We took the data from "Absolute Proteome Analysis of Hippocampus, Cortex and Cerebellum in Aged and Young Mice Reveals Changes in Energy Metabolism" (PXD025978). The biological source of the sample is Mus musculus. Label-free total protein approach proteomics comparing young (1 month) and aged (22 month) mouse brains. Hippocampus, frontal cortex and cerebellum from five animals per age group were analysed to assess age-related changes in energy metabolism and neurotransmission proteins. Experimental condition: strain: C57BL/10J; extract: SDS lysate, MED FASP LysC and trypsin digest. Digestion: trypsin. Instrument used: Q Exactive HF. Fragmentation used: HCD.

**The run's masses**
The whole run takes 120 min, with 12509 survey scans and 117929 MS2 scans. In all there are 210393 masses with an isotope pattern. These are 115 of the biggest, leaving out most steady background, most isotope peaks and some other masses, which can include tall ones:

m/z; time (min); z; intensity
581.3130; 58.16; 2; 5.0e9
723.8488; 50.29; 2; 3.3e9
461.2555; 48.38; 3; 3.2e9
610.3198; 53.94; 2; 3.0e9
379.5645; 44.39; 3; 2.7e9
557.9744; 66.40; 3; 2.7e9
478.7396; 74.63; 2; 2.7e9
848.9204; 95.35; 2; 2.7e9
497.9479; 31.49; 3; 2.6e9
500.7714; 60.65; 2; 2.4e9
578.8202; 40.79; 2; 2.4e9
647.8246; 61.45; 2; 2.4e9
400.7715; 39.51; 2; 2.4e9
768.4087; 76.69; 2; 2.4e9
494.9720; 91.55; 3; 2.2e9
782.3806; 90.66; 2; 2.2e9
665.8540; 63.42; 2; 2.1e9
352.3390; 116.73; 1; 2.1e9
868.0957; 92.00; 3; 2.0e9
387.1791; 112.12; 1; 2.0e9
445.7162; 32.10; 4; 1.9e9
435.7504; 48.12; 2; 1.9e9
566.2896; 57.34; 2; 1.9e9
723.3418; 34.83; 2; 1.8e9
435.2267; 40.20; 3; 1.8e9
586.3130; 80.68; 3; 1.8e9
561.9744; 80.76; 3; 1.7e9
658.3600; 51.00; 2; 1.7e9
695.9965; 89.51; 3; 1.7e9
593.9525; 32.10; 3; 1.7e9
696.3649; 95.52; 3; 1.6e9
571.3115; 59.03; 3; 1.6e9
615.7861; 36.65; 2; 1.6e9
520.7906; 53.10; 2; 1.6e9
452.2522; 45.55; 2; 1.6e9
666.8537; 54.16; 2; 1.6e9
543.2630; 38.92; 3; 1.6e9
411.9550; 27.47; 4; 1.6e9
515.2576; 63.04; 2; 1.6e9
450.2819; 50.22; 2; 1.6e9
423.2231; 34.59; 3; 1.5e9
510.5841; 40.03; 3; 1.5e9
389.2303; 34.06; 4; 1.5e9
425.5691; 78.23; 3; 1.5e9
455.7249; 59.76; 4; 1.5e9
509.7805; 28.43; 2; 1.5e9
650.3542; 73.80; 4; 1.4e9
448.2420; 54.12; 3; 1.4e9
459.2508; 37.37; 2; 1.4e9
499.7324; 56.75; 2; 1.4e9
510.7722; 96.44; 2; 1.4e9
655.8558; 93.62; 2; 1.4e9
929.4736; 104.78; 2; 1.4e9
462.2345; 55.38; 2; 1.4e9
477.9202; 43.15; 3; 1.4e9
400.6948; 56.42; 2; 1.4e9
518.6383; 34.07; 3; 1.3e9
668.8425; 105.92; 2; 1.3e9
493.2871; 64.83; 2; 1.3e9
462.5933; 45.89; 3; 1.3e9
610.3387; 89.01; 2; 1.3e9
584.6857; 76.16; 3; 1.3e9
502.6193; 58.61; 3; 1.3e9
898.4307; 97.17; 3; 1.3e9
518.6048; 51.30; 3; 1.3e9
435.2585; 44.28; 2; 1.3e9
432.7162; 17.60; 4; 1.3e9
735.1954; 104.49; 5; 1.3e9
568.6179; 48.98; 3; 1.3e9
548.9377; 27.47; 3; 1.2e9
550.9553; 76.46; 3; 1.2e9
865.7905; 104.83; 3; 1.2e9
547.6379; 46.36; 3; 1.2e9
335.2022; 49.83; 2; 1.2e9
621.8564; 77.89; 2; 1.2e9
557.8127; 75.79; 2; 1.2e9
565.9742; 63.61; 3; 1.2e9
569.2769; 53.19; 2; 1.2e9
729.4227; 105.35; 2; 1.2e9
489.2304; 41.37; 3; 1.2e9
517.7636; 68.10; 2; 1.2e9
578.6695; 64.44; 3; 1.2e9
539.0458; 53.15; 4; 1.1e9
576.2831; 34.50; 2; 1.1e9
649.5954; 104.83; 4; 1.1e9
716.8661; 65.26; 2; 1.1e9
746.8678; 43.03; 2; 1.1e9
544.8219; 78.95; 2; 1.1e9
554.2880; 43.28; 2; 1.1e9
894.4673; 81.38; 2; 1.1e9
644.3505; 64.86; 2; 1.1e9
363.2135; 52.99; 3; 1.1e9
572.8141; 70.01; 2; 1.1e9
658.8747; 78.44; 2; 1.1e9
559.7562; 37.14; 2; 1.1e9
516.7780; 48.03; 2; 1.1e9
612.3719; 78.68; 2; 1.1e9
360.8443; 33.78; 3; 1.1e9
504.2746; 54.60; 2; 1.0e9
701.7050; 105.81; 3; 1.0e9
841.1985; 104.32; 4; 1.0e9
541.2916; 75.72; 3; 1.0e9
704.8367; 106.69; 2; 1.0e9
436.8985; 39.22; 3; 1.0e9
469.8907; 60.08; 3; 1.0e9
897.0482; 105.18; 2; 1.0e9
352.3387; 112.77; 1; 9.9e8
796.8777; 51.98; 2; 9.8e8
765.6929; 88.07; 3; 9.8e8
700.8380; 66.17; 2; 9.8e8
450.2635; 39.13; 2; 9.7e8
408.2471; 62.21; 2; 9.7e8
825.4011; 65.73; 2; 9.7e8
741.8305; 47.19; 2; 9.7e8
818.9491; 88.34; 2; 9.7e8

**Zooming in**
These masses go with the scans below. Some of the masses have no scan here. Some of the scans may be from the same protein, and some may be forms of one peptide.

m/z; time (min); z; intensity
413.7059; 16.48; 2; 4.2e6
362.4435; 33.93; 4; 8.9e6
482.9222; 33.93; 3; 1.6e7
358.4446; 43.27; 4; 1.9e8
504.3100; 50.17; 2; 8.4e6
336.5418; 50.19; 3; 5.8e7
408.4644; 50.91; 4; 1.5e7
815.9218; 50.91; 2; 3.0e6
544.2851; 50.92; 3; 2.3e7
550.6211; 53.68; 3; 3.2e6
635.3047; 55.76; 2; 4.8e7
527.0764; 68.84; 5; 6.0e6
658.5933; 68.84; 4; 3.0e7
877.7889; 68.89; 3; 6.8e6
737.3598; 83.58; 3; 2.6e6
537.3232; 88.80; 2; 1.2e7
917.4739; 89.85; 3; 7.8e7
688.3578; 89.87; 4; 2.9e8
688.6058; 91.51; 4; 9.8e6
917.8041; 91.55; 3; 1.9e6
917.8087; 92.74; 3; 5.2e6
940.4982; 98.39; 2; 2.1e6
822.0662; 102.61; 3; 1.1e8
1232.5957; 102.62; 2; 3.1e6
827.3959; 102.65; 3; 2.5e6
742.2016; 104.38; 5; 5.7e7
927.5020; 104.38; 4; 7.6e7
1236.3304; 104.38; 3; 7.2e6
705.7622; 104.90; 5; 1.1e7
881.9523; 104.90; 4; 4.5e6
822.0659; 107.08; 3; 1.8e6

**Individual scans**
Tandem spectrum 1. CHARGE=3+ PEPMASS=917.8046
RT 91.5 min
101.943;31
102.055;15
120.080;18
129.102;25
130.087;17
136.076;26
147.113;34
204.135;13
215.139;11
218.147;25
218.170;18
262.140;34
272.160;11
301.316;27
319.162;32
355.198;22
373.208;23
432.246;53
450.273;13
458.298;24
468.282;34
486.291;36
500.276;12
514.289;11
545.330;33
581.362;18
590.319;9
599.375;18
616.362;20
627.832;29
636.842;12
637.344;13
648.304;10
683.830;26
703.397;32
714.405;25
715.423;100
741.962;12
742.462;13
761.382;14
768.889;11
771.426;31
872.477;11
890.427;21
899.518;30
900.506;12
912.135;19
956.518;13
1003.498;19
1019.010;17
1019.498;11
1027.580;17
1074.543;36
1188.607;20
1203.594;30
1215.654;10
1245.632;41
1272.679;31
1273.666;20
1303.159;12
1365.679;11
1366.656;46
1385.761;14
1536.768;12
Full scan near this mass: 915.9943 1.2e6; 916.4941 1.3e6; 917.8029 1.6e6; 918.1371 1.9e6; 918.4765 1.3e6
Ranked matches:
1. GLFRAAVPSGASTGIYEALELRDN(deam)DK (high, 90%)
Protein: Alpha-enolase (Eno1, P17182)
Identified fragments: 102.055 E immonium; 120.080 F immonium; 129.102 y1-H2O; 130.087 y1-NH3; 136.076 Y immonium; 147.113 y1; 262.140 y2; 272.160 int TGI; 355.198 int AVPS; 514.289 b11++; 545.330 b5; 616.362 b6; 627.832 b14-H2O++; 636.842 b14++; 637.344 b14++ isotope; 648.304 y5; 683.830 y11++; 715.423 b7; 761.382 y6; 768.889 y13++; 890.427 y7; 899.518 b9; 912.135 p-NH3+++; 956.518 b10; 1003.498 y8; 1019.010 y19++; 1027.580 b11; 1074.543 y9; 1203.594 y10; 1215.654 b13; 1245.632 b24++; 1272.679 b14; 1303.159 b25++; 1366.656 y11; 1385.761 b15; 1536.768 y13

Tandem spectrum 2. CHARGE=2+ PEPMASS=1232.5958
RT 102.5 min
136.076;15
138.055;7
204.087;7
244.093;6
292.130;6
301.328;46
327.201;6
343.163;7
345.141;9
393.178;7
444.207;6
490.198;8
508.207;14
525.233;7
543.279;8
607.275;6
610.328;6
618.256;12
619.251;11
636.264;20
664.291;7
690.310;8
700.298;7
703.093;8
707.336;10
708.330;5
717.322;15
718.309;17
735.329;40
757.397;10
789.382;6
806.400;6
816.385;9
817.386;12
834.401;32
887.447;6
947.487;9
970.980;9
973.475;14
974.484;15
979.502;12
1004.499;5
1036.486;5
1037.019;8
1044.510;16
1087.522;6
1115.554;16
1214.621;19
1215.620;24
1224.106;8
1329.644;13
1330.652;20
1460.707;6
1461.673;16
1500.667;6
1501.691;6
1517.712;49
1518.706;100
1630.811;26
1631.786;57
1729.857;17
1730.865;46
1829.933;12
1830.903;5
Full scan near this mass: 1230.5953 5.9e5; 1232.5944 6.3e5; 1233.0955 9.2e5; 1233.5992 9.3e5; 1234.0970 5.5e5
Ranked matches:
1. AGYTDQVVIGMDVAASEFYRSGK (very high, 99%)
Protein: Alpha-enolase (Eno1, P17182)
Identified fragments: 136.076 Y immonium; 244.093 int DQ; 292.130 b3; 343.163 int DQV; 345.141 int TDQ; 393.178 b4; 444.207 int TDQV; 490.198 b5-H2O; 508.207 b5; 610.328 y5; 618.256 b6-H2O; 636.264 b6; 707.336 a7; 717.322 b7-H2O; 718.309 b7-NH3; 735.329 b7; 757.397 y6; 816.385 b8-H2O; 817.386 b8-NH3; 834.401 b8; 947.487 b9; 973.475 y8; 974.484 y8 isotope; 1004.499 b10; 1044.510 y9; 1087.522 b20++; 1115.554 y10; 1214.621 y11; 1215.620 y11 isotope; 1329.644 y12; 1330.652 y12 isotope; 1460.707 y13; 1500.667 y14-NH3; 1517.712 y14; 1630.811 y15; 1729.857 y16

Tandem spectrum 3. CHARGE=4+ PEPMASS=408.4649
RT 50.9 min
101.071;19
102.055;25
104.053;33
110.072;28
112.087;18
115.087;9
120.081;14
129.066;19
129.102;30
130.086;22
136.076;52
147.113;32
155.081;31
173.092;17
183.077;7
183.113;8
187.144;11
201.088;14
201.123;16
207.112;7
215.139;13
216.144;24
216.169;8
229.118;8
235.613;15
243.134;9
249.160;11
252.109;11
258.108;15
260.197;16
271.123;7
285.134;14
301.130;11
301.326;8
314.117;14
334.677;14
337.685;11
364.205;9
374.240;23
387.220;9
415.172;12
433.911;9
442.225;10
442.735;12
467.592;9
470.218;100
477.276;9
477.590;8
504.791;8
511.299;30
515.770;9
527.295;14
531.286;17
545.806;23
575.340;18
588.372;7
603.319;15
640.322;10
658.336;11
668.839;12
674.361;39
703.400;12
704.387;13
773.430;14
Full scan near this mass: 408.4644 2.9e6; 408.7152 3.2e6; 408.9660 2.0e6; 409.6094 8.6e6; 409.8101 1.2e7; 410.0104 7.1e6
Ranked matches:
1. EAMRIGAEVYHNLK (very high, 99%)
Protein: Alpha-enolase (Eno1, P17182)
Identified fragments: 101.071 int GA-CO; 102.055 a1; 104.053 M immonium; 110.072 H immonium; 112.087 R-NH3 immonium; 129.066 int GA; 129.102 y1-H2O; 130.086 y1-NH3; 136.076 Y immonium; 147.113 y1; 173.092 a2; 183.077 b2-H2O; 201.088 b2; 201.123 int EV-CO; 229.118 int EV; 235.613 b4-H2O++; 252.109 int HN; 258.108 int GAE; 260.197 y2; 301.130 int YH; 314.117 b3-H2O; 337.685 y5++; 374.240 y3; 387.220 y6++; 415.172 int YHN; 433.911 y11+++; 442.735 y7-H2O++; 470.218 b4-H2O; 477.590 y12+++; 511.299 y4; 515.770 y9++; 640.322 b6-H2O; 658.336 b6; 674.361 y5; 773.430 y6

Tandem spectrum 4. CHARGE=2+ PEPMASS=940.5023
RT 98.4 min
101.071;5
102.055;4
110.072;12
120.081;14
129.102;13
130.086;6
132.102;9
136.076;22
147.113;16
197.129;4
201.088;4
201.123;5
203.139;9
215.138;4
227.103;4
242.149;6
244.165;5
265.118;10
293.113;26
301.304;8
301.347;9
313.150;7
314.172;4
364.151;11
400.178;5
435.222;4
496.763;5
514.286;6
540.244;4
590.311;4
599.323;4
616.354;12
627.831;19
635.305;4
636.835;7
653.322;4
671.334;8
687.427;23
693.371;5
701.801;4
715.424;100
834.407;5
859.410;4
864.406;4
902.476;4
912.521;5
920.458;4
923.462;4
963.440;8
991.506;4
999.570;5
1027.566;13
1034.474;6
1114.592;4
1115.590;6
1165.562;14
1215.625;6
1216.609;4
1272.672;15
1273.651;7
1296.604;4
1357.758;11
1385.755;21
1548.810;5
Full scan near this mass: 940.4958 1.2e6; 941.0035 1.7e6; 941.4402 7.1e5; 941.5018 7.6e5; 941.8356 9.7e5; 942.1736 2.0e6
Against scan 1, the neutral mass is about 871.40 Da lighter. Recurring here: scan 1's b6, b7, b11, b11++, b14, b14++ and b15. Moved by the same mass: that scan's y9 to 203.139 (y2 here).
Ranked matches:
1. GLFRAAVPSGASTGIYEAL (very high, 99%)
Protein: Alpha-enolase (Eno1, P17182) (or a close relative)
Identified fragments: 102.055 E immonium; 120.081 F immonium; 132.102 y1; 136.076 Y immonium; 197.129 int VP; 201.088 int EA; 203.139 y2; 242.149 int AAV; 265.118 int YE-CO; 293.113 int YE; 313.150 int PSGA; 314.172 y3-H2O; 364.151 int YEA; 400.178 int PSGAS; 435.222 int TGIY; 514.286 b11++; 590.311 y5-H2O; 599.323 b6-NH3; 616.354 b6; 627.831 b14-H2O++; 636.835 b14++; 687.427 a7; 693.371 b15++; 715.424 b7; 999.570 a11; 1027.566 b11; 1114.592 b12; 1165.562 y12; 1215.625 b13; 1272.672 b14; 1357.758 a15; 1385.755 b15; 1548.810 b16

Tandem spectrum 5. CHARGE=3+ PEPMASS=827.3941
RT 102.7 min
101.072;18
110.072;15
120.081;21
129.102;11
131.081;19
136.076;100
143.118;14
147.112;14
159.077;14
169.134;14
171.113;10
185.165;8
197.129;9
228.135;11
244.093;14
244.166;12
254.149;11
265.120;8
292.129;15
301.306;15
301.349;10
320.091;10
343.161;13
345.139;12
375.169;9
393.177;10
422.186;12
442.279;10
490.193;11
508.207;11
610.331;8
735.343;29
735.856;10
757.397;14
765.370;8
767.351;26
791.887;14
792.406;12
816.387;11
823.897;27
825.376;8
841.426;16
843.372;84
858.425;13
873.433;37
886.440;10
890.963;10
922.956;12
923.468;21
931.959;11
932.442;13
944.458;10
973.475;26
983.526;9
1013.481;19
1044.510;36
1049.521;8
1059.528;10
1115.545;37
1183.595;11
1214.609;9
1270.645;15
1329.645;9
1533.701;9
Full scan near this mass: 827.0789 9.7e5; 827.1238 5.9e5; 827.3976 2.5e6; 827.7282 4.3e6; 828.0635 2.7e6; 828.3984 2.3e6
Relative to scan 2, the neutral mass is about 15.98 Da heavier. Shared peaks include that scan's b5, y5, y6, y8, y9, y10, y11 and y12. Shifted by that mass: that scan's y14 to 1533.701.
Ranked matches:
1. AGYTDQVVIGM(ox)DVAASEFYRSGK (very high, 99%)
Protein: Alpha-enolase (Eno1, P17182)
Identified fragments: 101.072 a2; 120.081 F immonium; 129.102 y1-H2O; 131.081 int AS-CO; 136.076 Y immonium; 147.112 y1; 159.077 int AS; 228.135 int QV; 244.093 int DQ; 265.120 int YT; 292.129 b3; 320.091 int GM(ox)D; 343.161 int DQV; 345.139 int TDQ; 375.169 b4-H2O; 393.177 b4; 490.193 b5-H2O; 508.207 b5; 610.331 y5; 757.397 y6; 767.351 y14++; 816.387 b8-H2O; 823.897 y15++; 841.426 y16-CH4SO++; 873.433 y16++; 886.440 y7; 890.963 y17-CH4SO++; 922.956 y17++; 973.475 y8; 1044.510 y9; 1115.545 y10; 1214.609 y11; 1329.645 y12; 1533.701 y14
Likely interfering peptide: GLEVERWLAESPVGLPPEEEDK [z=3] - 171.113 b2; 843.372 y7; 983.526 b8; 1013.481 y9; 1270.645 b11

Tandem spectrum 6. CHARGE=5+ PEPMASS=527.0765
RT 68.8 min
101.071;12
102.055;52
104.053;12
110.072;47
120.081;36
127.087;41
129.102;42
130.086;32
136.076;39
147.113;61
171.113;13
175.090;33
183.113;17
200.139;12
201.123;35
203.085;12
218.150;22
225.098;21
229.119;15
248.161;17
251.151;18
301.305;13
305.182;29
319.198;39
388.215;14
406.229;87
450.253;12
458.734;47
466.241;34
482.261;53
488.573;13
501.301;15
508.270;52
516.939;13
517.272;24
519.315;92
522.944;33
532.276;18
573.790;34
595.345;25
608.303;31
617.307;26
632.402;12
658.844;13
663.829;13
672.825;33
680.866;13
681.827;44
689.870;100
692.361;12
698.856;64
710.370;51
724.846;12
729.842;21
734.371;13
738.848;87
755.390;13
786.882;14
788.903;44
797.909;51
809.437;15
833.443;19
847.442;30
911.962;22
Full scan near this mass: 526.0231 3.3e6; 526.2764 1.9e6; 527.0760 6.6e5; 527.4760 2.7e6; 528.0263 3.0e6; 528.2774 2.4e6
Ranked matches:
1. IHAREIFDSRGNPTVEVDLYTAK (very high, 99%)
Protein: Alpha-enolase (Eno1, P17182)
Identified fragments: 102.055 E immonium; 110.072 H immonium; 120.081 F immonium; 129.102 y1-H2O; 130.086 y1-NH3; 136.076 Y immonium; 147.113 y1; 200.139 y2-H2O; 201.123 y2-NH3; 218.150 y2; 251.151 b2; 319.198 y3; 466.241 b12+++; 482.261 y4; 532.276 b14+++; 595.345 y5; 692.361 y6-H2O; 698.856 b12++; 710.370 y6; 788.903 b14-H2O++; 797.909 b14++; 809.437 y7; 847.442 b15++; 911.962 b16++
Likely interfering peptide: HSVEVQVHVMSENILTGTK [z=4] - 225.098 b2; 248.161 y2; 305.182 y3; 406.229 y4; 519.315 y5; 632.402 y6

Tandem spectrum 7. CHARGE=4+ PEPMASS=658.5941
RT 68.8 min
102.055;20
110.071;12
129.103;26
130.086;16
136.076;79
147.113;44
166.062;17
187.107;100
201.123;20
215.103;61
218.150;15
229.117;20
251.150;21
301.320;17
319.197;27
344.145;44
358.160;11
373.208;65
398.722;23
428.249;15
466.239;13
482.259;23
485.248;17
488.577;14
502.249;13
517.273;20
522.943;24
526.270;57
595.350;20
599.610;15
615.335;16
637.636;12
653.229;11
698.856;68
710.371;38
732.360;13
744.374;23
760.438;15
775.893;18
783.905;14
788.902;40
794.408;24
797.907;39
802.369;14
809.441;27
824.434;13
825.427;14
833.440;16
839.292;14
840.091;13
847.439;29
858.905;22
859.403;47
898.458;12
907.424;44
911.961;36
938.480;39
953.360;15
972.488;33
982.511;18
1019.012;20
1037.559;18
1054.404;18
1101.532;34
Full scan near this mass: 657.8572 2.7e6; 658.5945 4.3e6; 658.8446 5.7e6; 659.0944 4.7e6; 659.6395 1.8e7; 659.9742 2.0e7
Same neutral mass as scan 6, in a different charge state and at about the same time. Recurring here: scan 6's b16++, y1, y2, y3, y4, y5, y6 and y7.
Ranked matches:
1. IHAREIFDSRGNPTVEVDLYTAK (very high, 99%)
Protein: Alpha-enolase (Eno1, P17182)
Identified fragments: 102.055 E immonium; 110.071 H immonium; 129.103 y1-H2O; 130.086 y1-NH3; 136.076 Y immonium; 147.113 y1; 187.107 int VD-CO; 201.123 y2-NH3; 215.103 int VD; 218.150 y2; 229.117 int VE; 251.150 b2; 319.197 y3; 344.145 int EVD; 466.239 b12+++; 482.259 y4; 526.270 b9-H2O++; 595.350 y5; 698.856 b12++; 710.371 y6; 788.902 b14-H2O++; 794.408 y21+++; 797.907 b14++; 809.441 y7; 825.427 y15++; 840.091 y22+++; 847.439 b15++; 911.961 b16++; 938.480 y8; 982.511 b8; 1019.012 b18++; 1037.559 y9

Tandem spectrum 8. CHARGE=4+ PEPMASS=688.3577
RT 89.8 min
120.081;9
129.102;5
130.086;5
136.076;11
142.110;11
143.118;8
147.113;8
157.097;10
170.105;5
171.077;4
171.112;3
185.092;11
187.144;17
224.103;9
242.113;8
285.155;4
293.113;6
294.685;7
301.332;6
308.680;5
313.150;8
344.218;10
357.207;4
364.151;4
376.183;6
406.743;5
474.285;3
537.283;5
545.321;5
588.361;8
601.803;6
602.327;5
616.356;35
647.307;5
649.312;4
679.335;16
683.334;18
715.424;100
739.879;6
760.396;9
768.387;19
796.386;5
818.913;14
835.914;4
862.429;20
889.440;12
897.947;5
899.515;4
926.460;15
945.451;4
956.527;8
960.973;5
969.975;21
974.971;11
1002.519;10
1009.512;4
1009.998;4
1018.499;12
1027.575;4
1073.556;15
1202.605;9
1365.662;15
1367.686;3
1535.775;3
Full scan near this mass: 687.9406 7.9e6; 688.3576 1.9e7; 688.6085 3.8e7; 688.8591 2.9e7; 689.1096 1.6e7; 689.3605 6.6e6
Compared with scan 1, the neutral mass is about 0.99 Da lighter. Shared peaks include that scan's b5, b6, b7, b9, b10, b11 and y1. Moved by the same mass: that scan's y5 to 647.307, y6 to 760.396, y7 to 889.440, y8 to 1002.519, y9 to 1073.556.
Ranked matches:
1. GLFRAAVPSGASTGIYEALELRDNDK (very high, 99%)
Protein: Alpha-enolase (Eno1, P17182)
Identified fragments: 120.081 F immonium; 129.102 y1-H2O; 130.086 y1-NH3; 136.076 Y immonium; 143.118 a2; 147.113 y1; 157.097 int PS-CO; 171.112 b2; 185.092 int PS; 224.103 int PSG-H2O; 242.113 int PSG; 293.113 int YE; 308.680 b6++; 313.150 int PSGA; 364.151 int YEA; 376.183 y3; 406.743 b8++; 474.285 b4; 537.283 y9++; 545.321 b5; 588.361 a6; 601.803 y10++; 616.356 b6; 647.307 y5; 679.335 y19+++; 683.334 y11++; 715.424 b7; 739.879 y12++; 760.396 y6; 768.387 y13++; 818.913 y14++; 862.429 y15++; 889.440 y7; 897.947 y16++; 899.515 b9; 926.460 y17++; 956.527 b10; 960.973 y18-H2O++; 969.975 y18++; 1002.519 y8; 1009.998 y19-NH3++; 1018.499 y19++; 1027.575 b11; 1073.556 y9; 1202.605 y10; 1365.662 y11; 1535.775 y13

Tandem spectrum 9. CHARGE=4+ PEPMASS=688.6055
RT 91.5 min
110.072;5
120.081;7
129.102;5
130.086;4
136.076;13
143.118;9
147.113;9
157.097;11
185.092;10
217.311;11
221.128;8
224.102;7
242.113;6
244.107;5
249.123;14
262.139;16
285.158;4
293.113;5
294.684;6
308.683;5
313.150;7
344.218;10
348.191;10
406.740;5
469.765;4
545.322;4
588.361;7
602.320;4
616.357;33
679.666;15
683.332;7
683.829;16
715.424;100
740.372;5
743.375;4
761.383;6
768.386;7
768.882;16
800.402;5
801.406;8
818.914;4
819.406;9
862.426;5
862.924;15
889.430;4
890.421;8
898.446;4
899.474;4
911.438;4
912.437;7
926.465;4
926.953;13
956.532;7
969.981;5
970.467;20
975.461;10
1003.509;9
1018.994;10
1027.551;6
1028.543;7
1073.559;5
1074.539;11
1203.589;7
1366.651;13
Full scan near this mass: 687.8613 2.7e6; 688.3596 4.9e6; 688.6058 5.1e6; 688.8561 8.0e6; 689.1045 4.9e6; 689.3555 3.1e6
The same neutral mass as scan 1, at another charge and at about the same time. Shared peaks include scan 1's y7, y8, y9, y10, y11, y11++, y13++ and y19++.
Ranked matches:
1. GLFRAAVPSGASTGIYEALELRDN(deam)DK (high, 90%)
Protein: Alpha-enolase (Eno1, P17182)
Identified fragments: 120.081 F immonium; 129.102 y1-H2O; 130.086 y1-NH3; 136.076 Y immonium; 143.118 a2; 147.113 y1; 157.097 int PS-CO; 185.092 int PS; 224.102 int PSG-H2O; 242.113 int PSG; 262.139 y2; 293.113 int YE; 308.683 b6++; 313.150 int PSGA; 406.740 b8++; 469.765 b10-H2O++; 545.322 b5; 588.361 a6; 616.357 b6; 679.666 y19+++; 683.829 y11++; 715.424 b7; 740.372 y12++; 743.375 y6-H2O; 761.383 y6; 768.882 y13++; 819.406 y14++; 862.924 y15++; 889.430 y16-H2O++; 890.421 y7; 898.446 y16++; 926.953 y17++; 956.532 b10; 970.467 y18++; 1003.509 y8; 1018.994 y19++; 1074.539 y9; 1203.589 y10; 1366.651 y11

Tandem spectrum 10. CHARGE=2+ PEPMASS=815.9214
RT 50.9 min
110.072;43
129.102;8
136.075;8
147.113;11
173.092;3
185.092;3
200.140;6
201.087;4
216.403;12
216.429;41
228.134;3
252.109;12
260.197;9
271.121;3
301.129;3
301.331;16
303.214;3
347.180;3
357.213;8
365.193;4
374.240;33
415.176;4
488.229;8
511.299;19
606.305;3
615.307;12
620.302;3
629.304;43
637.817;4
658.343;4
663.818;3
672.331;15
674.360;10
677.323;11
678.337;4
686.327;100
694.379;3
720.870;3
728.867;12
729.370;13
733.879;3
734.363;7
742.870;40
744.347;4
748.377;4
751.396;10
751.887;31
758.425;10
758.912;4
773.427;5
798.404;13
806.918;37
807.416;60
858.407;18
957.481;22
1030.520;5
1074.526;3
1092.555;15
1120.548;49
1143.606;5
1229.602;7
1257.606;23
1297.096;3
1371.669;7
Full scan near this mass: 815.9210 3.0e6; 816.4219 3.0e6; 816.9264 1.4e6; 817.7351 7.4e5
The same neutral mass as scan 3, at another charge and at about the same time. Recurring here: scan 3's b2, y1, y2, y3, y4, y5 and y6.
Ranked matches:
1. EAMRIGAEVYHNLK (very high, 99%)
Protein: Alpha-enolase (Eno1, P17182)
Identified fragments: 110.072 H immonium; 129.102 y1-H2O; 136.075 Y immonium; 147.113 y1; 173.092 a2; 200.140 int NL-CO; 201.087 b2; 228.134 int NL; 252.109 int HN; 260.197 y2; 301.129 int YH; 357.213 y3-NH3; 365.193 b7++; 374.240 y3; 488.229 b4; 511.299 y4; 620.302 b11-H2O++; 629.304 b11++; 674.360 y5; 677.323 b12-H2O++; 686.327 b12++; 729.370 b7; 734.363 b13-NH3++; 742.870 b13++; 751.396 y13++; 773.427 y6; 806.918 p-H2O++; 807.416 p-NH3++; 858.407 b8; 957.481 b9; 1030.520 y9; 1092.555 a10; 1120.548 b10; 1143.606 y10; 1229.602 a11; 1257.606 b11

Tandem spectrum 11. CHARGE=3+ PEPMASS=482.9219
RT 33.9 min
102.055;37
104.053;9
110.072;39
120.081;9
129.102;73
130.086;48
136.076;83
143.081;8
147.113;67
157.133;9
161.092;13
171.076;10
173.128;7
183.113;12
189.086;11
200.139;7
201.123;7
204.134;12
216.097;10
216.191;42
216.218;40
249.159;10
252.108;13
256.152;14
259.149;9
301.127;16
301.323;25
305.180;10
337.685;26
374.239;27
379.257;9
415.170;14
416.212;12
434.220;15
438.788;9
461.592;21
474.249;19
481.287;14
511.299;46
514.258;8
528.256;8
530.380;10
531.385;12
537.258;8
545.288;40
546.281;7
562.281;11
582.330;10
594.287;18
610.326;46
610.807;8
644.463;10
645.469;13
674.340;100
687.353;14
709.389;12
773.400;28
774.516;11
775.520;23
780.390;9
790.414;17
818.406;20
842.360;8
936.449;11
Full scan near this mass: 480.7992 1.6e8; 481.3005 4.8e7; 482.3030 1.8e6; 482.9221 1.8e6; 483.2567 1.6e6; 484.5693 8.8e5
Relative to scan 10, the neutral mass is about 184.08 Da lighter. Shared peaks include scan 10's y1, y3 and y4. Shifted by that mass, divided by the ion's charge: scan 10's b7 to 545.288 (b5 here), b9 to 773.400 (b7 here), b10 to 936.449 (b8 here), b11++ to 537.258 (b9++ here), b12++ to 594.287 (b10++ here).
Ranked matches:
1. M(ox)RIGAEVYHNLK (very high, 99%)
Protein: Alpha-enolase (Eno1, P17182)
Identified fragments: 102.055 E immonium; 104.053 M immonium; 110.072 H immonium; 129.102 y1-H2O; 130.086 y1-NH3; 136.076 Y immonium; 147.113 y1; 252.108 int HN; 256.152 y4++; 301.127 int YH; 337.685 y5++; 374.239 y3; 415.170 int YHN; 461.592 p-CH4SO+++; 474.249 b4; 481.287 b5-CH4SO; 511.299 y4; 528.256 b5-NH3; 537.258 b9++; 545.288 b5; 594.287 b10++; 674.340 b6; 773.400 b7; 936.449 b8

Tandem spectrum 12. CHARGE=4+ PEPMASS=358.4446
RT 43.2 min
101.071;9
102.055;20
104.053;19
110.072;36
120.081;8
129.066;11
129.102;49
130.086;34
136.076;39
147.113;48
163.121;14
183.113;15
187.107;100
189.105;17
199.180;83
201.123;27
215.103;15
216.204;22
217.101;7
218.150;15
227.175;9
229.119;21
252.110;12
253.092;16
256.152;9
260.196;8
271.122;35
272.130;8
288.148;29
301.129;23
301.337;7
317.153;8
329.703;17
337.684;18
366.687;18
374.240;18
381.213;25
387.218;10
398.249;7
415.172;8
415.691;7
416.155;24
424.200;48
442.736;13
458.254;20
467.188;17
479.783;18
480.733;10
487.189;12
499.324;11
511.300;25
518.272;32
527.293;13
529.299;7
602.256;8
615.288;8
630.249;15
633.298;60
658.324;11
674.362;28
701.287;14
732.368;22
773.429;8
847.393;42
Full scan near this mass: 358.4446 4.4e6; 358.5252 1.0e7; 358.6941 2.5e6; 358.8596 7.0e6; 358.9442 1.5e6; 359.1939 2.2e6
Compared with scan 11, this peptide measures about 15.99 Da lighter. Recurring here: scan 11's y1, y3, y4, y4++ and y5++. Shifted by that mass: scan 11's b4 to 458.254.
Ranked matches:
1. MRIGAEVYHNLK (very high, 99%)
Protein: Alpha-enolase (Eno1, P17182)
Identified fragments: 102.055 E immonium; 104.053 M immonium; 110.072 H immonium; 129.102 y1-H2O; 130.086 y1-NH3; 136.076 Y immonium; 147.113 y1; 256.152 y4++; 260.196 y2; 271.122 b2-NH3; 288.148 b2; 337.684 y5++; 374.240 y3; 387.218 y6++; 398.249 int RIGA; 415.172 int YHN; 442.736 y7-H2O++; 458.254 b4; 511.300 y4; 674.362 y5; 773.429 y6

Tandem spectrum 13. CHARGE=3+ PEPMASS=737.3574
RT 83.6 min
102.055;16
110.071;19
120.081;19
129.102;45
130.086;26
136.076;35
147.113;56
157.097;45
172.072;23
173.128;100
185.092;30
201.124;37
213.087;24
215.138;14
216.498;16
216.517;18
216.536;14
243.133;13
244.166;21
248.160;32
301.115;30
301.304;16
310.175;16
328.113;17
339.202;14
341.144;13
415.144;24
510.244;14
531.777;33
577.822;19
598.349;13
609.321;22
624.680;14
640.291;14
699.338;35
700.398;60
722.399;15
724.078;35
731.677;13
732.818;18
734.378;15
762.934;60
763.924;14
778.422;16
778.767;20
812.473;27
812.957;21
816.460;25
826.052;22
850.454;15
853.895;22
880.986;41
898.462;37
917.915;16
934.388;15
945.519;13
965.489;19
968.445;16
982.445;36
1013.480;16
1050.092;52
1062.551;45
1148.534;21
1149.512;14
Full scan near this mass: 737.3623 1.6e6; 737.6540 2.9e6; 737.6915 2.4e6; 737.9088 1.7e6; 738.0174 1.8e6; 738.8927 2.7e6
Ranked matches:
1. SPDDP(ox)SRYITPDQLADLYK (moderate, 70%)
2. none of these (very low, 30%)
Protein: Alpha-enolase (Eno1, P17182), if the peptide is right
Identified fragments: 129.102 y1-H2O; 130.086 y1-NH3; 136.076 Y immonium; 147.113 y1; 157.097 a2; 185.092 b2; 310.175 y2; 328.113 int PDD; 341.144 int PDQ; 415.144 b4; 531.777 y9++; 609.321 y5; 640.291 int PDQLAD; 722.399 y6; 731.677 p-NH3+++; 734.378 int P(ox)SRYIT; 850.454 y7; 898.462 y15++; 934.388 b8; 965.489 y8; 1013.480 y17++; 1062.551 y9; 1148.534 b10

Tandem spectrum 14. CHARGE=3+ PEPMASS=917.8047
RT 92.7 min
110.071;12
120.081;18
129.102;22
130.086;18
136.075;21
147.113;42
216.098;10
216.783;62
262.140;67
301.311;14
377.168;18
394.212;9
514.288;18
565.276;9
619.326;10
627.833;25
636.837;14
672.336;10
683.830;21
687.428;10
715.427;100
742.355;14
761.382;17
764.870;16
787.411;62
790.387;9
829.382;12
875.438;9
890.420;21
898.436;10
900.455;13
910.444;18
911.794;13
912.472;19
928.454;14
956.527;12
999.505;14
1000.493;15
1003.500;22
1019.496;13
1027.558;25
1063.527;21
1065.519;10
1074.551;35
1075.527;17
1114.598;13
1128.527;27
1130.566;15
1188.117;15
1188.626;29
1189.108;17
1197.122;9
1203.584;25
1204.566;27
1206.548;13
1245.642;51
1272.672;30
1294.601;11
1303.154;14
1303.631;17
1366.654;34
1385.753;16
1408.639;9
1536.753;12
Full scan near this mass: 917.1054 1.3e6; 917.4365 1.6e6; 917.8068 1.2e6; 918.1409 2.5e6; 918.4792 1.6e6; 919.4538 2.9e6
The same precursor as scan 1. Recurring here: that scan's y6, y7, y8, y9, y10, y11, y11++ and y13.
Ranked matches:
1. GLFRAAVPSGASTGIYEALELRDN(deam)DK (high, 90%)
Protein: Alpha-enolase (Eno1, P17182)
Identified fragments: 120.081 F immonium; 129.102 y1-H2O; 130.086 y1-NH3; 136.075 Y immonium; 147.113 y1; 216.098 int SGA; 262.140 y2; 377.168 y3; 514.288 b11++; 627.833 b14-H2O++; 636.837 b14++; 683.830 y11++; 687.428 a7; 715.427 b7; 761.382 y6; 890.420 y7; 898.436 y16++; 911.794 p-H2O+++; 956.527 b10; 1003.500 y8; 1027.558 b11; 1074.551 y9; 1114.598 b12; 1130.566 y22-H2O++; 1188.117 b23++; 1188.626 b23++ isotope; 1203.584 y10; 1245.642 b24++; 1272.672 b14; 1303.154 b25++; 1366.654 y11; 1385.753 b15; 1536.753 y13

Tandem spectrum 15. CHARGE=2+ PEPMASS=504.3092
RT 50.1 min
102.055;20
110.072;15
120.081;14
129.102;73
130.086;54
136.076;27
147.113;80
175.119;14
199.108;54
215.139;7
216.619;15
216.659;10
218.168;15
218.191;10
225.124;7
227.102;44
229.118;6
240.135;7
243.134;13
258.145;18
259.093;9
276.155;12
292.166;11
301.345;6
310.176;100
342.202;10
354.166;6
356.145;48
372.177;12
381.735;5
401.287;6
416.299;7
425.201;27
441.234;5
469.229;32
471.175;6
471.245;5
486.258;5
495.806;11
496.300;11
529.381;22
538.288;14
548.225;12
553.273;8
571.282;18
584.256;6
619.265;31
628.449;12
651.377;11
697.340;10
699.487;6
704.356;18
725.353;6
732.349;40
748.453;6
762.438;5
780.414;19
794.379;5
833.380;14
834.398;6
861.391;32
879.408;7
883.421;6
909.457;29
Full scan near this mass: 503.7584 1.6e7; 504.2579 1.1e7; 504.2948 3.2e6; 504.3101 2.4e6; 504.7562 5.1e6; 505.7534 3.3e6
Ranked matches:
1. (ac)-SILRIHAR (high, 90%)
Protein: Alpha-enolase (Eno1, P17182)
Identified fragments: 102.055 a1; 110.072 H immonium; 175.119 y1; 215.139 a2; 225.124 b2-H2O; 243.134 b2; 381.735 b6++; 496.300 y4; 748.453 y6-NH3

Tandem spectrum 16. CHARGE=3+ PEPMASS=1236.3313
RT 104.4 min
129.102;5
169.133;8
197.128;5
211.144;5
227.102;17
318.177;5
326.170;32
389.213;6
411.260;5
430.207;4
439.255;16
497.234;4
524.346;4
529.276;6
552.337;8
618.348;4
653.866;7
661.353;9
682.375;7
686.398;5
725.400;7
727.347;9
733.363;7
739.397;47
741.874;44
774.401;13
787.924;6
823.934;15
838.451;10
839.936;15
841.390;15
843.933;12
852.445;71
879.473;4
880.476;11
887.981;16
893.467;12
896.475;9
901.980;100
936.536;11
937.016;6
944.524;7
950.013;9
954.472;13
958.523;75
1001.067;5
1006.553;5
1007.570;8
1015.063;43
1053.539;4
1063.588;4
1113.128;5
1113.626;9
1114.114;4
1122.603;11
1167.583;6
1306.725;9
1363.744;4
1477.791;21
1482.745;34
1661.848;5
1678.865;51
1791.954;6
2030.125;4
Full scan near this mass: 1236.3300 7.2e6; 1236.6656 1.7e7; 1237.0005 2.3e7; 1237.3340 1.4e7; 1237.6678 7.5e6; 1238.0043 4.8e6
Ranked matches:
1. GVPLYRHIADLAGNPEVILPVPAFNVINGGSHAGNK (very high, 99%)
Protein: Alpha-enolase (Eno1, P17182)
Identified fragments: 129.102 a2; 169.133 int VP-CO; 197.128 int VP; 211.144 int PL; 227.102 int PE; 318.177 y3; 326.170 int PEV; 389.213 y4; 430.207 int PAFN; 439.255 int PEVI; 529.276 int PAFNV; 552.337 int PEVIL; 618.348 b11++; 653.866 b12++; 682.375 b13++; 686.398 b6; 727.347 y8; 733.363 y15-NH3++; 739.397 b14++; 741.874 y15++; 787.924 b15++; 839.936 y17++; 841.390 y9; 843.933 b16-NH3++; 852.445 b16++; 893.467 b17-NH3++; 896.475 y18++; 901.980 b17++; 936.536 b8; 950.013 b18-NH3++; 954.472 y10; 958.523 b18++; 1006.553 b19-NH3++; 1007.570 b9; 1015.063 b19++; 1053.539 y11; 1063.588 b20++; 1113.128 b21++; 1113.626 b21++ isotope; 1122.603 b10; 1167.583 y12; 1306.725 b12; 1363.744 b13; 1477.791 b14; 1482.745 y15; 1661.848 y17-NH3; 1678.865 y17; 1791.954 y18

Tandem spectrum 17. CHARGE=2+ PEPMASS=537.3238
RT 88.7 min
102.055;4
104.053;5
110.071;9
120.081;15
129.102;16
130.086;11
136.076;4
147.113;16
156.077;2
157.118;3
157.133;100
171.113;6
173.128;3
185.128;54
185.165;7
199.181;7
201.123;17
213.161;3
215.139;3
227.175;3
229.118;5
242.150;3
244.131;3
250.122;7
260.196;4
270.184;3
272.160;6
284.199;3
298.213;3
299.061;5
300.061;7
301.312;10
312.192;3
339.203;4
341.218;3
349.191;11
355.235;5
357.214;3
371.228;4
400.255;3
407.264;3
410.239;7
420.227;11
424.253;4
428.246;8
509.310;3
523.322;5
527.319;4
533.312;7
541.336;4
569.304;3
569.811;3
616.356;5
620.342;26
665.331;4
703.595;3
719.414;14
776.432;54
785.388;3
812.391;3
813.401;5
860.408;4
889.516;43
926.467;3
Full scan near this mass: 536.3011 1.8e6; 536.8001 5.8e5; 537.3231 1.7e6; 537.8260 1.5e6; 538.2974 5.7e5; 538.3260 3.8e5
Ranked matches:
1. AILGVSLAVCK (very high, 99%)
Protein: Alpha-enolase (Eno1, P17182) (or a close relative)
Identified fragments: 129.102 y1-H2O; 130.086 y1-NH3; 147.113 y1; 157.133 a2; 171.113 int LG; 173.128 int SL-CO; 185.128 b2; 199.181 int IL-CO; 201.123 int SL; 227.175 int IL; 244.131 int GVS; 250.122 y2; 272.160 int SLA; 284.199 int ILG; 298.213 b3; 349.191 y3; 355.235 b4; 357.214 int LGVS; 371.228 int VSLA; 420.227 y4; 523.322 b6-H2O; 533.312 y5; 541.336 b6; 620.342 y6; 719.414 y7; 776.432 y8; 889.516 y9

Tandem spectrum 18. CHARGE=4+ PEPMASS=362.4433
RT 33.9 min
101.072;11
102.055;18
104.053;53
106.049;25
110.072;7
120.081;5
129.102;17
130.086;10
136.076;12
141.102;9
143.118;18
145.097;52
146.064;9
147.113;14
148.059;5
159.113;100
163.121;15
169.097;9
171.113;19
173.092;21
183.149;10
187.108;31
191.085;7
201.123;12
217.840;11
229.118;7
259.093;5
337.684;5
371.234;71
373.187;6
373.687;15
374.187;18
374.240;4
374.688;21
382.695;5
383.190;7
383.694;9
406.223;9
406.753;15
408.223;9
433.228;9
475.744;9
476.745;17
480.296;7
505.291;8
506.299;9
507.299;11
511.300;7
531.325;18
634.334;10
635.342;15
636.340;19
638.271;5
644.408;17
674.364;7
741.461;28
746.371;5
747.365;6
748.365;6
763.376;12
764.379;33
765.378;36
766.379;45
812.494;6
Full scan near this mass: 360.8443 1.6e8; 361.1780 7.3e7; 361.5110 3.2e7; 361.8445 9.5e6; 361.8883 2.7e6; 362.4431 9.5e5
Same neutral mass as scan 11, in a different charge state and at about the same time. Shared peaks include that scan's y1, y3, y4 and y5++.
Ranked matches:
1. M(ox)RIGAEVYHNLK (low, 50%)
2. none of these (low, 50%)
Protein: Alpha-enolase (Eno1, P17182), if the peptide is right
Identified fragments: 102.055 E immonium; 104.053 M immonium; 110.072 H immonium; 129.102 y1-H2O; 130.086 y1-NH3; 136.076 Y immonium; 147.113 y1; 229.118 b4-NH3++; 337.684 y5++; 374.240 y3; 511.300 y4; 674.364 y5

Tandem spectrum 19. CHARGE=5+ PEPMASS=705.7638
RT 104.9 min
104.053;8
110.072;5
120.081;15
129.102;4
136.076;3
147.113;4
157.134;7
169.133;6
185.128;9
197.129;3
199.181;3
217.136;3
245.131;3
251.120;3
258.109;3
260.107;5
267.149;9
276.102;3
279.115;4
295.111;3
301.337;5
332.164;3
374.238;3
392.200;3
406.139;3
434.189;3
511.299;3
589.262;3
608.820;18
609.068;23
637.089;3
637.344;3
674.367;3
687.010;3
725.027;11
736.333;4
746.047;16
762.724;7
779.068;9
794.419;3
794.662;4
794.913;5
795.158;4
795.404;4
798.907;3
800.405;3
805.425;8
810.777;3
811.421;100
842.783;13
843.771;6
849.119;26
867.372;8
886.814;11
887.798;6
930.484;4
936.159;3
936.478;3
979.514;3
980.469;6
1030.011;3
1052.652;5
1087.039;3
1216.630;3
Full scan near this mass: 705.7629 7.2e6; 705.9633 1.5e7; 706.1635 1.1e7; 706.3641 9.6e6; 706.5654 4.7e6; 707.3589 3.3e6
Against scan 11, the neutral mass is about 2078.04 Da heavier. Recurring here: scan 11's y1, y3 and y4.
Ranked matches:
1. LAM(ox)QEFMILPVGASSFREAMRIGAEVYHNLK (high, 90%)
Protein: Alpha-enolase (Eno1, P17182)
Identified fragments: 104.053 M immonium; 110.072 H immonium; 120.081 F immonium; 129.102 y1-H2O; 136.076 Y immonium; 147.113 y1; 157.134 a2; 169.133 int PV-CO; 185.128 b2; 197.129 int PV; 217.136 int MI-CO; 245.131 int MI; 251.120 int FM-CO; 258.109 int QE; 276.102 int M(ox)Q; 279.115 int FM; 332.164 b3; 374.238 y3; 392.200 int FMI; 511.299 y4; 589.262 b5; 674.367 y5; 736.333 b6; 746.047 y20+++; 779.068 y21+++; 811.421 y22+++; 849.119 y23+++; 867.372 b7; 886.814 y24+++; 930.484 y25+++; 979.514 y26+++; 1216.630 y22++

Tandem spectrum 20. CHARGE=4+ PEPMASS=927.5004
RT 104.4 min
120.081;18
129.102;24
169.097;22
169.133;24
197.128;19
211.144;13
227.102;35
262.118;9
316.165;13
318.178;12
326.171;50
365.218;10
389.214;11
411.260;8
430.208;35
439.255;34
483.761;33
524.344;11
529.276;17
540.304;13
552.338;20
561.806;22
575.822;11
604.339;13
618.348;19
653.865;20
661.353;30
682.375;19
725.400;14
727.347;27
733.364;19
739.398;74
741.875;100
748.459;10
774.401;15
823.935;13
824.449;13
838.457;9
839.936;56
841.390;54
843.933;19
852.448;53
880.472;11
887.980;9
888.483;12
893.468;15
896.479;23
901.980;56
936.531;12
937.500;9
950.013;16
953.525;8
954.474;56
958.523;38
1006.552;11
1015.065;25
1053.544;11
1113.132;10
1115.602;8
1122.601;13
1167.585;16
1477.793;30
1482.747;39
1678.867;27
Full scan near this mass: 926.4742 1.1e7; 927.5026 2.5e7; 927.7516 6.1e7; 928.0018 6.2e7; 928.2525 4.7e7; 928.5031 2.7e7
The same neutral mass as scan 16, at another charge and at about the same time. Recurring here: that scan's y10, y11, y12, y15, y15++, y17, y17++ and y18++.
Ranked matches:
1. GVPLYRHIADLAGNPEVILPVPAFNVINGGSHAGNK (very high, 99%)
Protein: Alpha-enolase (Eno1, P17182)
Identified fragments: 120.081 F immonium; 129.102 a2; 169.097 int PA; 169.133 int VP-CO; 197.128 int VP; 211.144 int PL; 227.102 int PE; 262.118 int FN; 316.165 int PAF; 318.178 y3; 326.171 int PEV; 365.218 int PVPA; 389.214 y4; 430.208 int PAFN; 439.255 int PEVI; 529.276 int PAFNV; 552.338 int PEVIL; 561.806 b10++; 618.348 b11++; 653.865 b12++; 682.375 b13++; 727.347 y8; 733.364 y15-NH3++; 739.398 b14++; 741.875 y15++; 839.936 y17++; 841.390 y9; 843.933 b16-NH3++; 852.448 b16++; 888.483 y34++++; 893.468 b17-NH3++; 896.479 y18++; 901.980 b17++; 950.013 b18-NH3++; 954.474 y10; 958.523 b18++; 1006.552 b19-NH3++; 1015.065 b19++; 1053.544 y11; 1113.132 b21++; 1115.602 y22++; 1122.601 b10; 1167.585 y12; 1477.793 b14; 1482.747 y15; 1678.867 y17

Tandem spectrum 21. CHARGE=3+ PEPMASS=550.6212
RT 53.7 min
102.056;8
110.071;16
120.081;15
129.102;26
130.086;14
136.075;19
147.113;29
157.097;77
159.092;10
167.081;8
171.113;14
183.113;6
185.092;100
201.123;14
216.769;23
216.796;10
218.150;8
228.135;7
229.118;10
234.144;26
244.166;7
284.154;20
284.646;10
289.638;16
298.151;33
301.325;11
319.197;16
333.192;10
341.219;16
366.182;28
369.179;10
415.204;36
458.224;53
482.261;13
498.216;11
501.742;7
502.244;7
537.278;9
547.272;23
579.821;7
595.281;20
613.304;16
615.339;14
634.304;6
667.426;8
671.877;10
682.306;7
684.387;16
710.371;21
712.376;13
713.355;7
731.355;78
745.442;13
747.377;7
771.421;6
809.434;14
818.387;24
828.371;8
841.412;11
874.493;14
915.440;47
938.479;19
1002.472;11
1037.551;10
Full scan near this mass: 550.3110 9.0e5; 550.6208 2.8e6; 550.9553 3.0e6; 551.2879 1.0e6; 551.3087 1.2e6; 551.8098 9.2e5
Relative to scan 6, the neutral mass is about 981.50 Da lighter. Recurring here: scan 6's y1, y2, y3, y4, y6 and y7.
Ranked matches:
1. SRGNPTVEVDLYTAK (very high, 99%)
Protein: Alpha-enolase (Eno1, P17182) (or a close relative)
Identified fragments: 102.056 E immonium; 129.102 y1-H2O; 130.086 y1-NH3; 136.075 Y immonium; 147.113 y1; 201.123 y2-NH3; 218.150 y2; 298.151 b6-H2O++; 319.197 y3; 415.204 b4; 482.261 y4; 613.304 b6; 710.371 y6; 712.376 b7; 809.434 y7; 841.412 b8; 938.479 y8; 1037.551 y9

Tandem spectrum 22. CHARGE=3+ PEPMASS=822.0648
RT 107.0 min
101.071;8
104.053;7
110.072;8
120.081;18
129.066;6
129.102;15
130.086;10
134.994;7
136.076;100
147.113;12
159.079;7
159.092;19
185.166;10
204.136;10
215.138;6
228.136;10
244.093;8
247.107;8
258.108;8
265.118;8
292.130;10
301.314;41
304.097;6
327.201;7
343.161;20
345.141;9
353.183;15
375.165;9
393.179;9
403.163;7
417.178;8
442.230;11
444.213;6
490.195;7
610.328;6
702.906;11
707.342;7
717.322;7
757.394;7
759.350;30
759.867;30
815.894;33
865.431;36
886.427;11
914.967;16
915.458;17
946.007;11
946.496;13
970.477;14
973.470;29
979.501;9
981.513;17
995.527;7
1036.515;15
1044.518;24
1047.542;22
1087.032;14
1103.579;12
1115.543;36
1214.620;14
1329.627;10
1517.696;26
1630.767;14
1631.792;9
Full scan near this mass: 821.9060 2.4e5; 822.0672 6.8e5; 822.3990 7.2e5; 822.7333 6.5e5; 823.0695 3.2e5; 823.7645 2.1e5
Same neutral mass as scan 2, in a different charge state, but 4 min later. Shared peaks include that scan's y5, y6, y8, y9, y10, y11, y12 and y14.
Ranked matches:
1. AGYTDQVVIGMDVAASEFYRSGK (very high, 99%)
Protein: Alpha-enolase (Eno1, P17182)
Identified fragments: 101.071 a2; 104.053 M immonium; 120.081 F immonium; 129.066 b2; 129.102 y1-H2O; 130.086 y1-NH3; 136.076 Y immonium; 147.113 y1; 204.136 y2; 228.136 int QV; 244.093 int DQ; 247.107 int YT-H2O; 265.118 int YT; 292.130 b3; 304.097 int GMD; 327.201 int QVV; 343.161 int DQV; 345.141 int TDQ; 375.165 b4-H2O; 393.179 b4; 403.163 int GMDV; 417.178 int IGMD; 442.230 int DQVV; 490.195 b5-H2O; 610.328 y5; 717.322 b7-H2O; 757.394 y6; 759.350 y14++; 815.894 y15++; 865.431 y16++; 886.427 y7; 914.967 y17++; 970.477 y18-NH3++; 973.470 y8; 1036.515 y19++; 1044.518 y9; 1087.032 y20++; 1115.543 y10; 1214.620 y11; 1329.627 y12; 1517.696 y14; 1630.767 y15

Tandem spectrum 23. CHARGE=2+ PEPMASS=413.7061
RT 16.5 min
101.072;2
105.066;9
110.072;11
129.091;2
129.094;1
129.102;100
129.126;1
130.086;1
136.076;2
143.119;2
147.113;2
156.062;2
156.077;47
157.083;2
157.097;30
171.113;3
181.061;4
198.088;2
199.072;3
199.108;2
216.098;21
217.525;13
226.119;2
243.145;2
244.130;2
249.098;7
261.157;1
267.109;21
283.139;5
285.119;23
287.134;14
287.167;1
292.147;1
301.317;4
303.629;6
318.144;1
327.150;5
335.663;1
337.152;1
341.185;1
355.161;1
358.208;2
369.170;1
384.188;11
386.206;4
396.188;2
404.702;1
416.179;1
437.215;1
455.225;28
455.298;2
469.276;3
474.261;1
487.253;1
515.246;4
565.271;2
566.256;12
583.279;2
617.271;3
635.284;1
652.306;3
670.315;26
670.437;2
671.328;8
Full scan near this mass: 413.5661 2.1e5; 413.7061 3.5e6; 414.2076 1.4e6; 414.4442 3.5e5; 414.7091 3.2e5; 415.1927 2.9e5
Ranked matches:
1. GVSQAVEH (very high, 99%)
Protein: Alpha-enolase (Eno1, P17182)
Identified fragments: 101.072 Q immonium; 110.072 H immonium; 129.102 a2; 143.119 int AV-CO; 156.077 y1; 157.097 b2; 171.113 int AV; 198.088 int SQ-H2O; 216.098 int SQ; 226.119 b3-H2O; 244.130 b3; 267.109 y2-H2O; 283.139 y5-H2O++; 285.119 y2; 287.134 int SQA; 292.147 y5++; 327.150 y6-NH3++; 335.663 y6++; 355.161 b4-NH3; 384.188 y3; 386.206 int VSQA; 404.702 p-H2O++; 437.215 y4-H2O; 455.225 y4; 565.271 y5-H2O; 566.256 y5-NH3; 583.279 y5; 652.306 y6-H2O; 670.315 y6

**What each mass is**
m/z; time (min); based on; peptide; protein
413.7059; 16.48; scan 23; GVSQAVEH; Eno1
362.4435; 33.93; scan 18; M(ox)RIGAEVYHNLK (uncertain); Eno1, if the peptide is right
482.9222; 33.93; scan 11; M(ox)RIGAEVYHNLK; Eno1
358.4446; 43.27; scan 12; MRIGAEVYHNLK; Eno1
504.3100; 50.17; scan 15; (ac)-SILRIHAR; Eno1
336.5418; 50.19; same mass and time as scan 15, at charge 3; (ac)-SILRIHAR; Eno1
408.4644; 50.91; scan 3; EAMRIGAEVYHNLK; Eno1
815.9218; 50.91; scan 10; EAMRIGAEVYHNLK; Eno1
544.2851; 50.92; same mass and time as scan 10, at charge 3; EAMRIGAEVYHNLK; Eno1
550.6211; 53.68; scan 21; SRGNPTVEVDLYTAK; Eno1 (or a close relative)
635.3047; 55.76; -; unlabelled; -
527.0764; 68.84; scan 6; IHAREIFDSRGNPTVEVDLYTAK; Eno1
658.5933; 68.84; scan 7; IHAREIFDSRGNPTVEVDLYTAK; Eno1
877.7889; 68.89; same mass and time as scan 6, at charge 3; IHAREIFDSRGNPTVEVDLYTAK; Eno1
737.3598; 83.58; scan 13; SPDDP(ox)SRYITPDQLADLYK (uncertain); Eno1, if the peptide is right
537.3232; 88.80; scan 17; AILGVSLAVCK; Eno1 (or a close relative)
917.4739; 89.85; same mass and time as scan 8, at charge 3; GLFRAAVPSGASTGIYEALELRDNDK; Eno1
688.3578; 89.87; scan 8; GLFRAAVPSGASTGIYEALELRDNDK; Eno1
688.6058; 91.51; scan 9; GLFRAAVPSGASTGIYEALELRDN(deam)DK; Eno1
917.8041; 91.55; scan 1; GLFRAAVPSGASTGIYEALELRDN(deam)DK; Eno1
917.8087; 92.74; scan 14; GLFRAAVPSGASTGIYEALELRDN(deam)DK; Eno1
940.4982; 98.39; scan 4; GLFRAAVPSGASTGIYEAL; Eno1 (or a close relative)
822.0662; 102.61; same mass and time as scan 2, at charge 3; AGYTDQVVIGMDVAASEFYRSGK; Eno1
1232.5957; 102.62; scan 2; AGYTDQVVIGMDVAASEFYRSGK; Eno1
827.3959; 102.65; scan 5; AGYTDQVVIGM(ox)DVAASEFYRSGK; Eno1
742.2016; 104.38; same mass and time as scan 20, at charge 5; GVPLYRHIADLAGNPEVILPVPAFNVINGGSHAGNK; Eno1
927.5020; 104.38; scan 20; GVPLYRHIADLAGNPEVILPVPAFNVINGGSHAGNK; Eno1
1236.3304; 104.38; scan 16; GVPLYRHIADLAGNPEVILPVPAFNVINGGSHAGNK; Eno1
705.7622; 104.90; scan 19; LAM(ox)QEFMILPVGASSFREAMRIGAEVYHNLK; Eno1
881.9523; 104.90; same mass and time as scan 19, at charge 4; LAM(ox)QEFMILPVGASSFREAMRIGAEVYHNLK; Eno1
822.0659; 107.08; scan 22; AGYTDQVVIGMDVAASEFYRSGK; Eno1

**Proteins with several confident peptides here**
- Scans 1, 2, 3, 4, 5, 6, 7, 8, 9, 10, 11, 12, 14, 15, 16, 17, 19, 20, 21, 22 and 23: 12 peptides of Alpha-enolase (Eno1, P17182). These scans cover residues 2-54, 61-68, 110-120, 127-193 and 234-256 of its 434 residues. 3 of the peptides could also come from a close relative. Scans 13 and 18 may belong here too.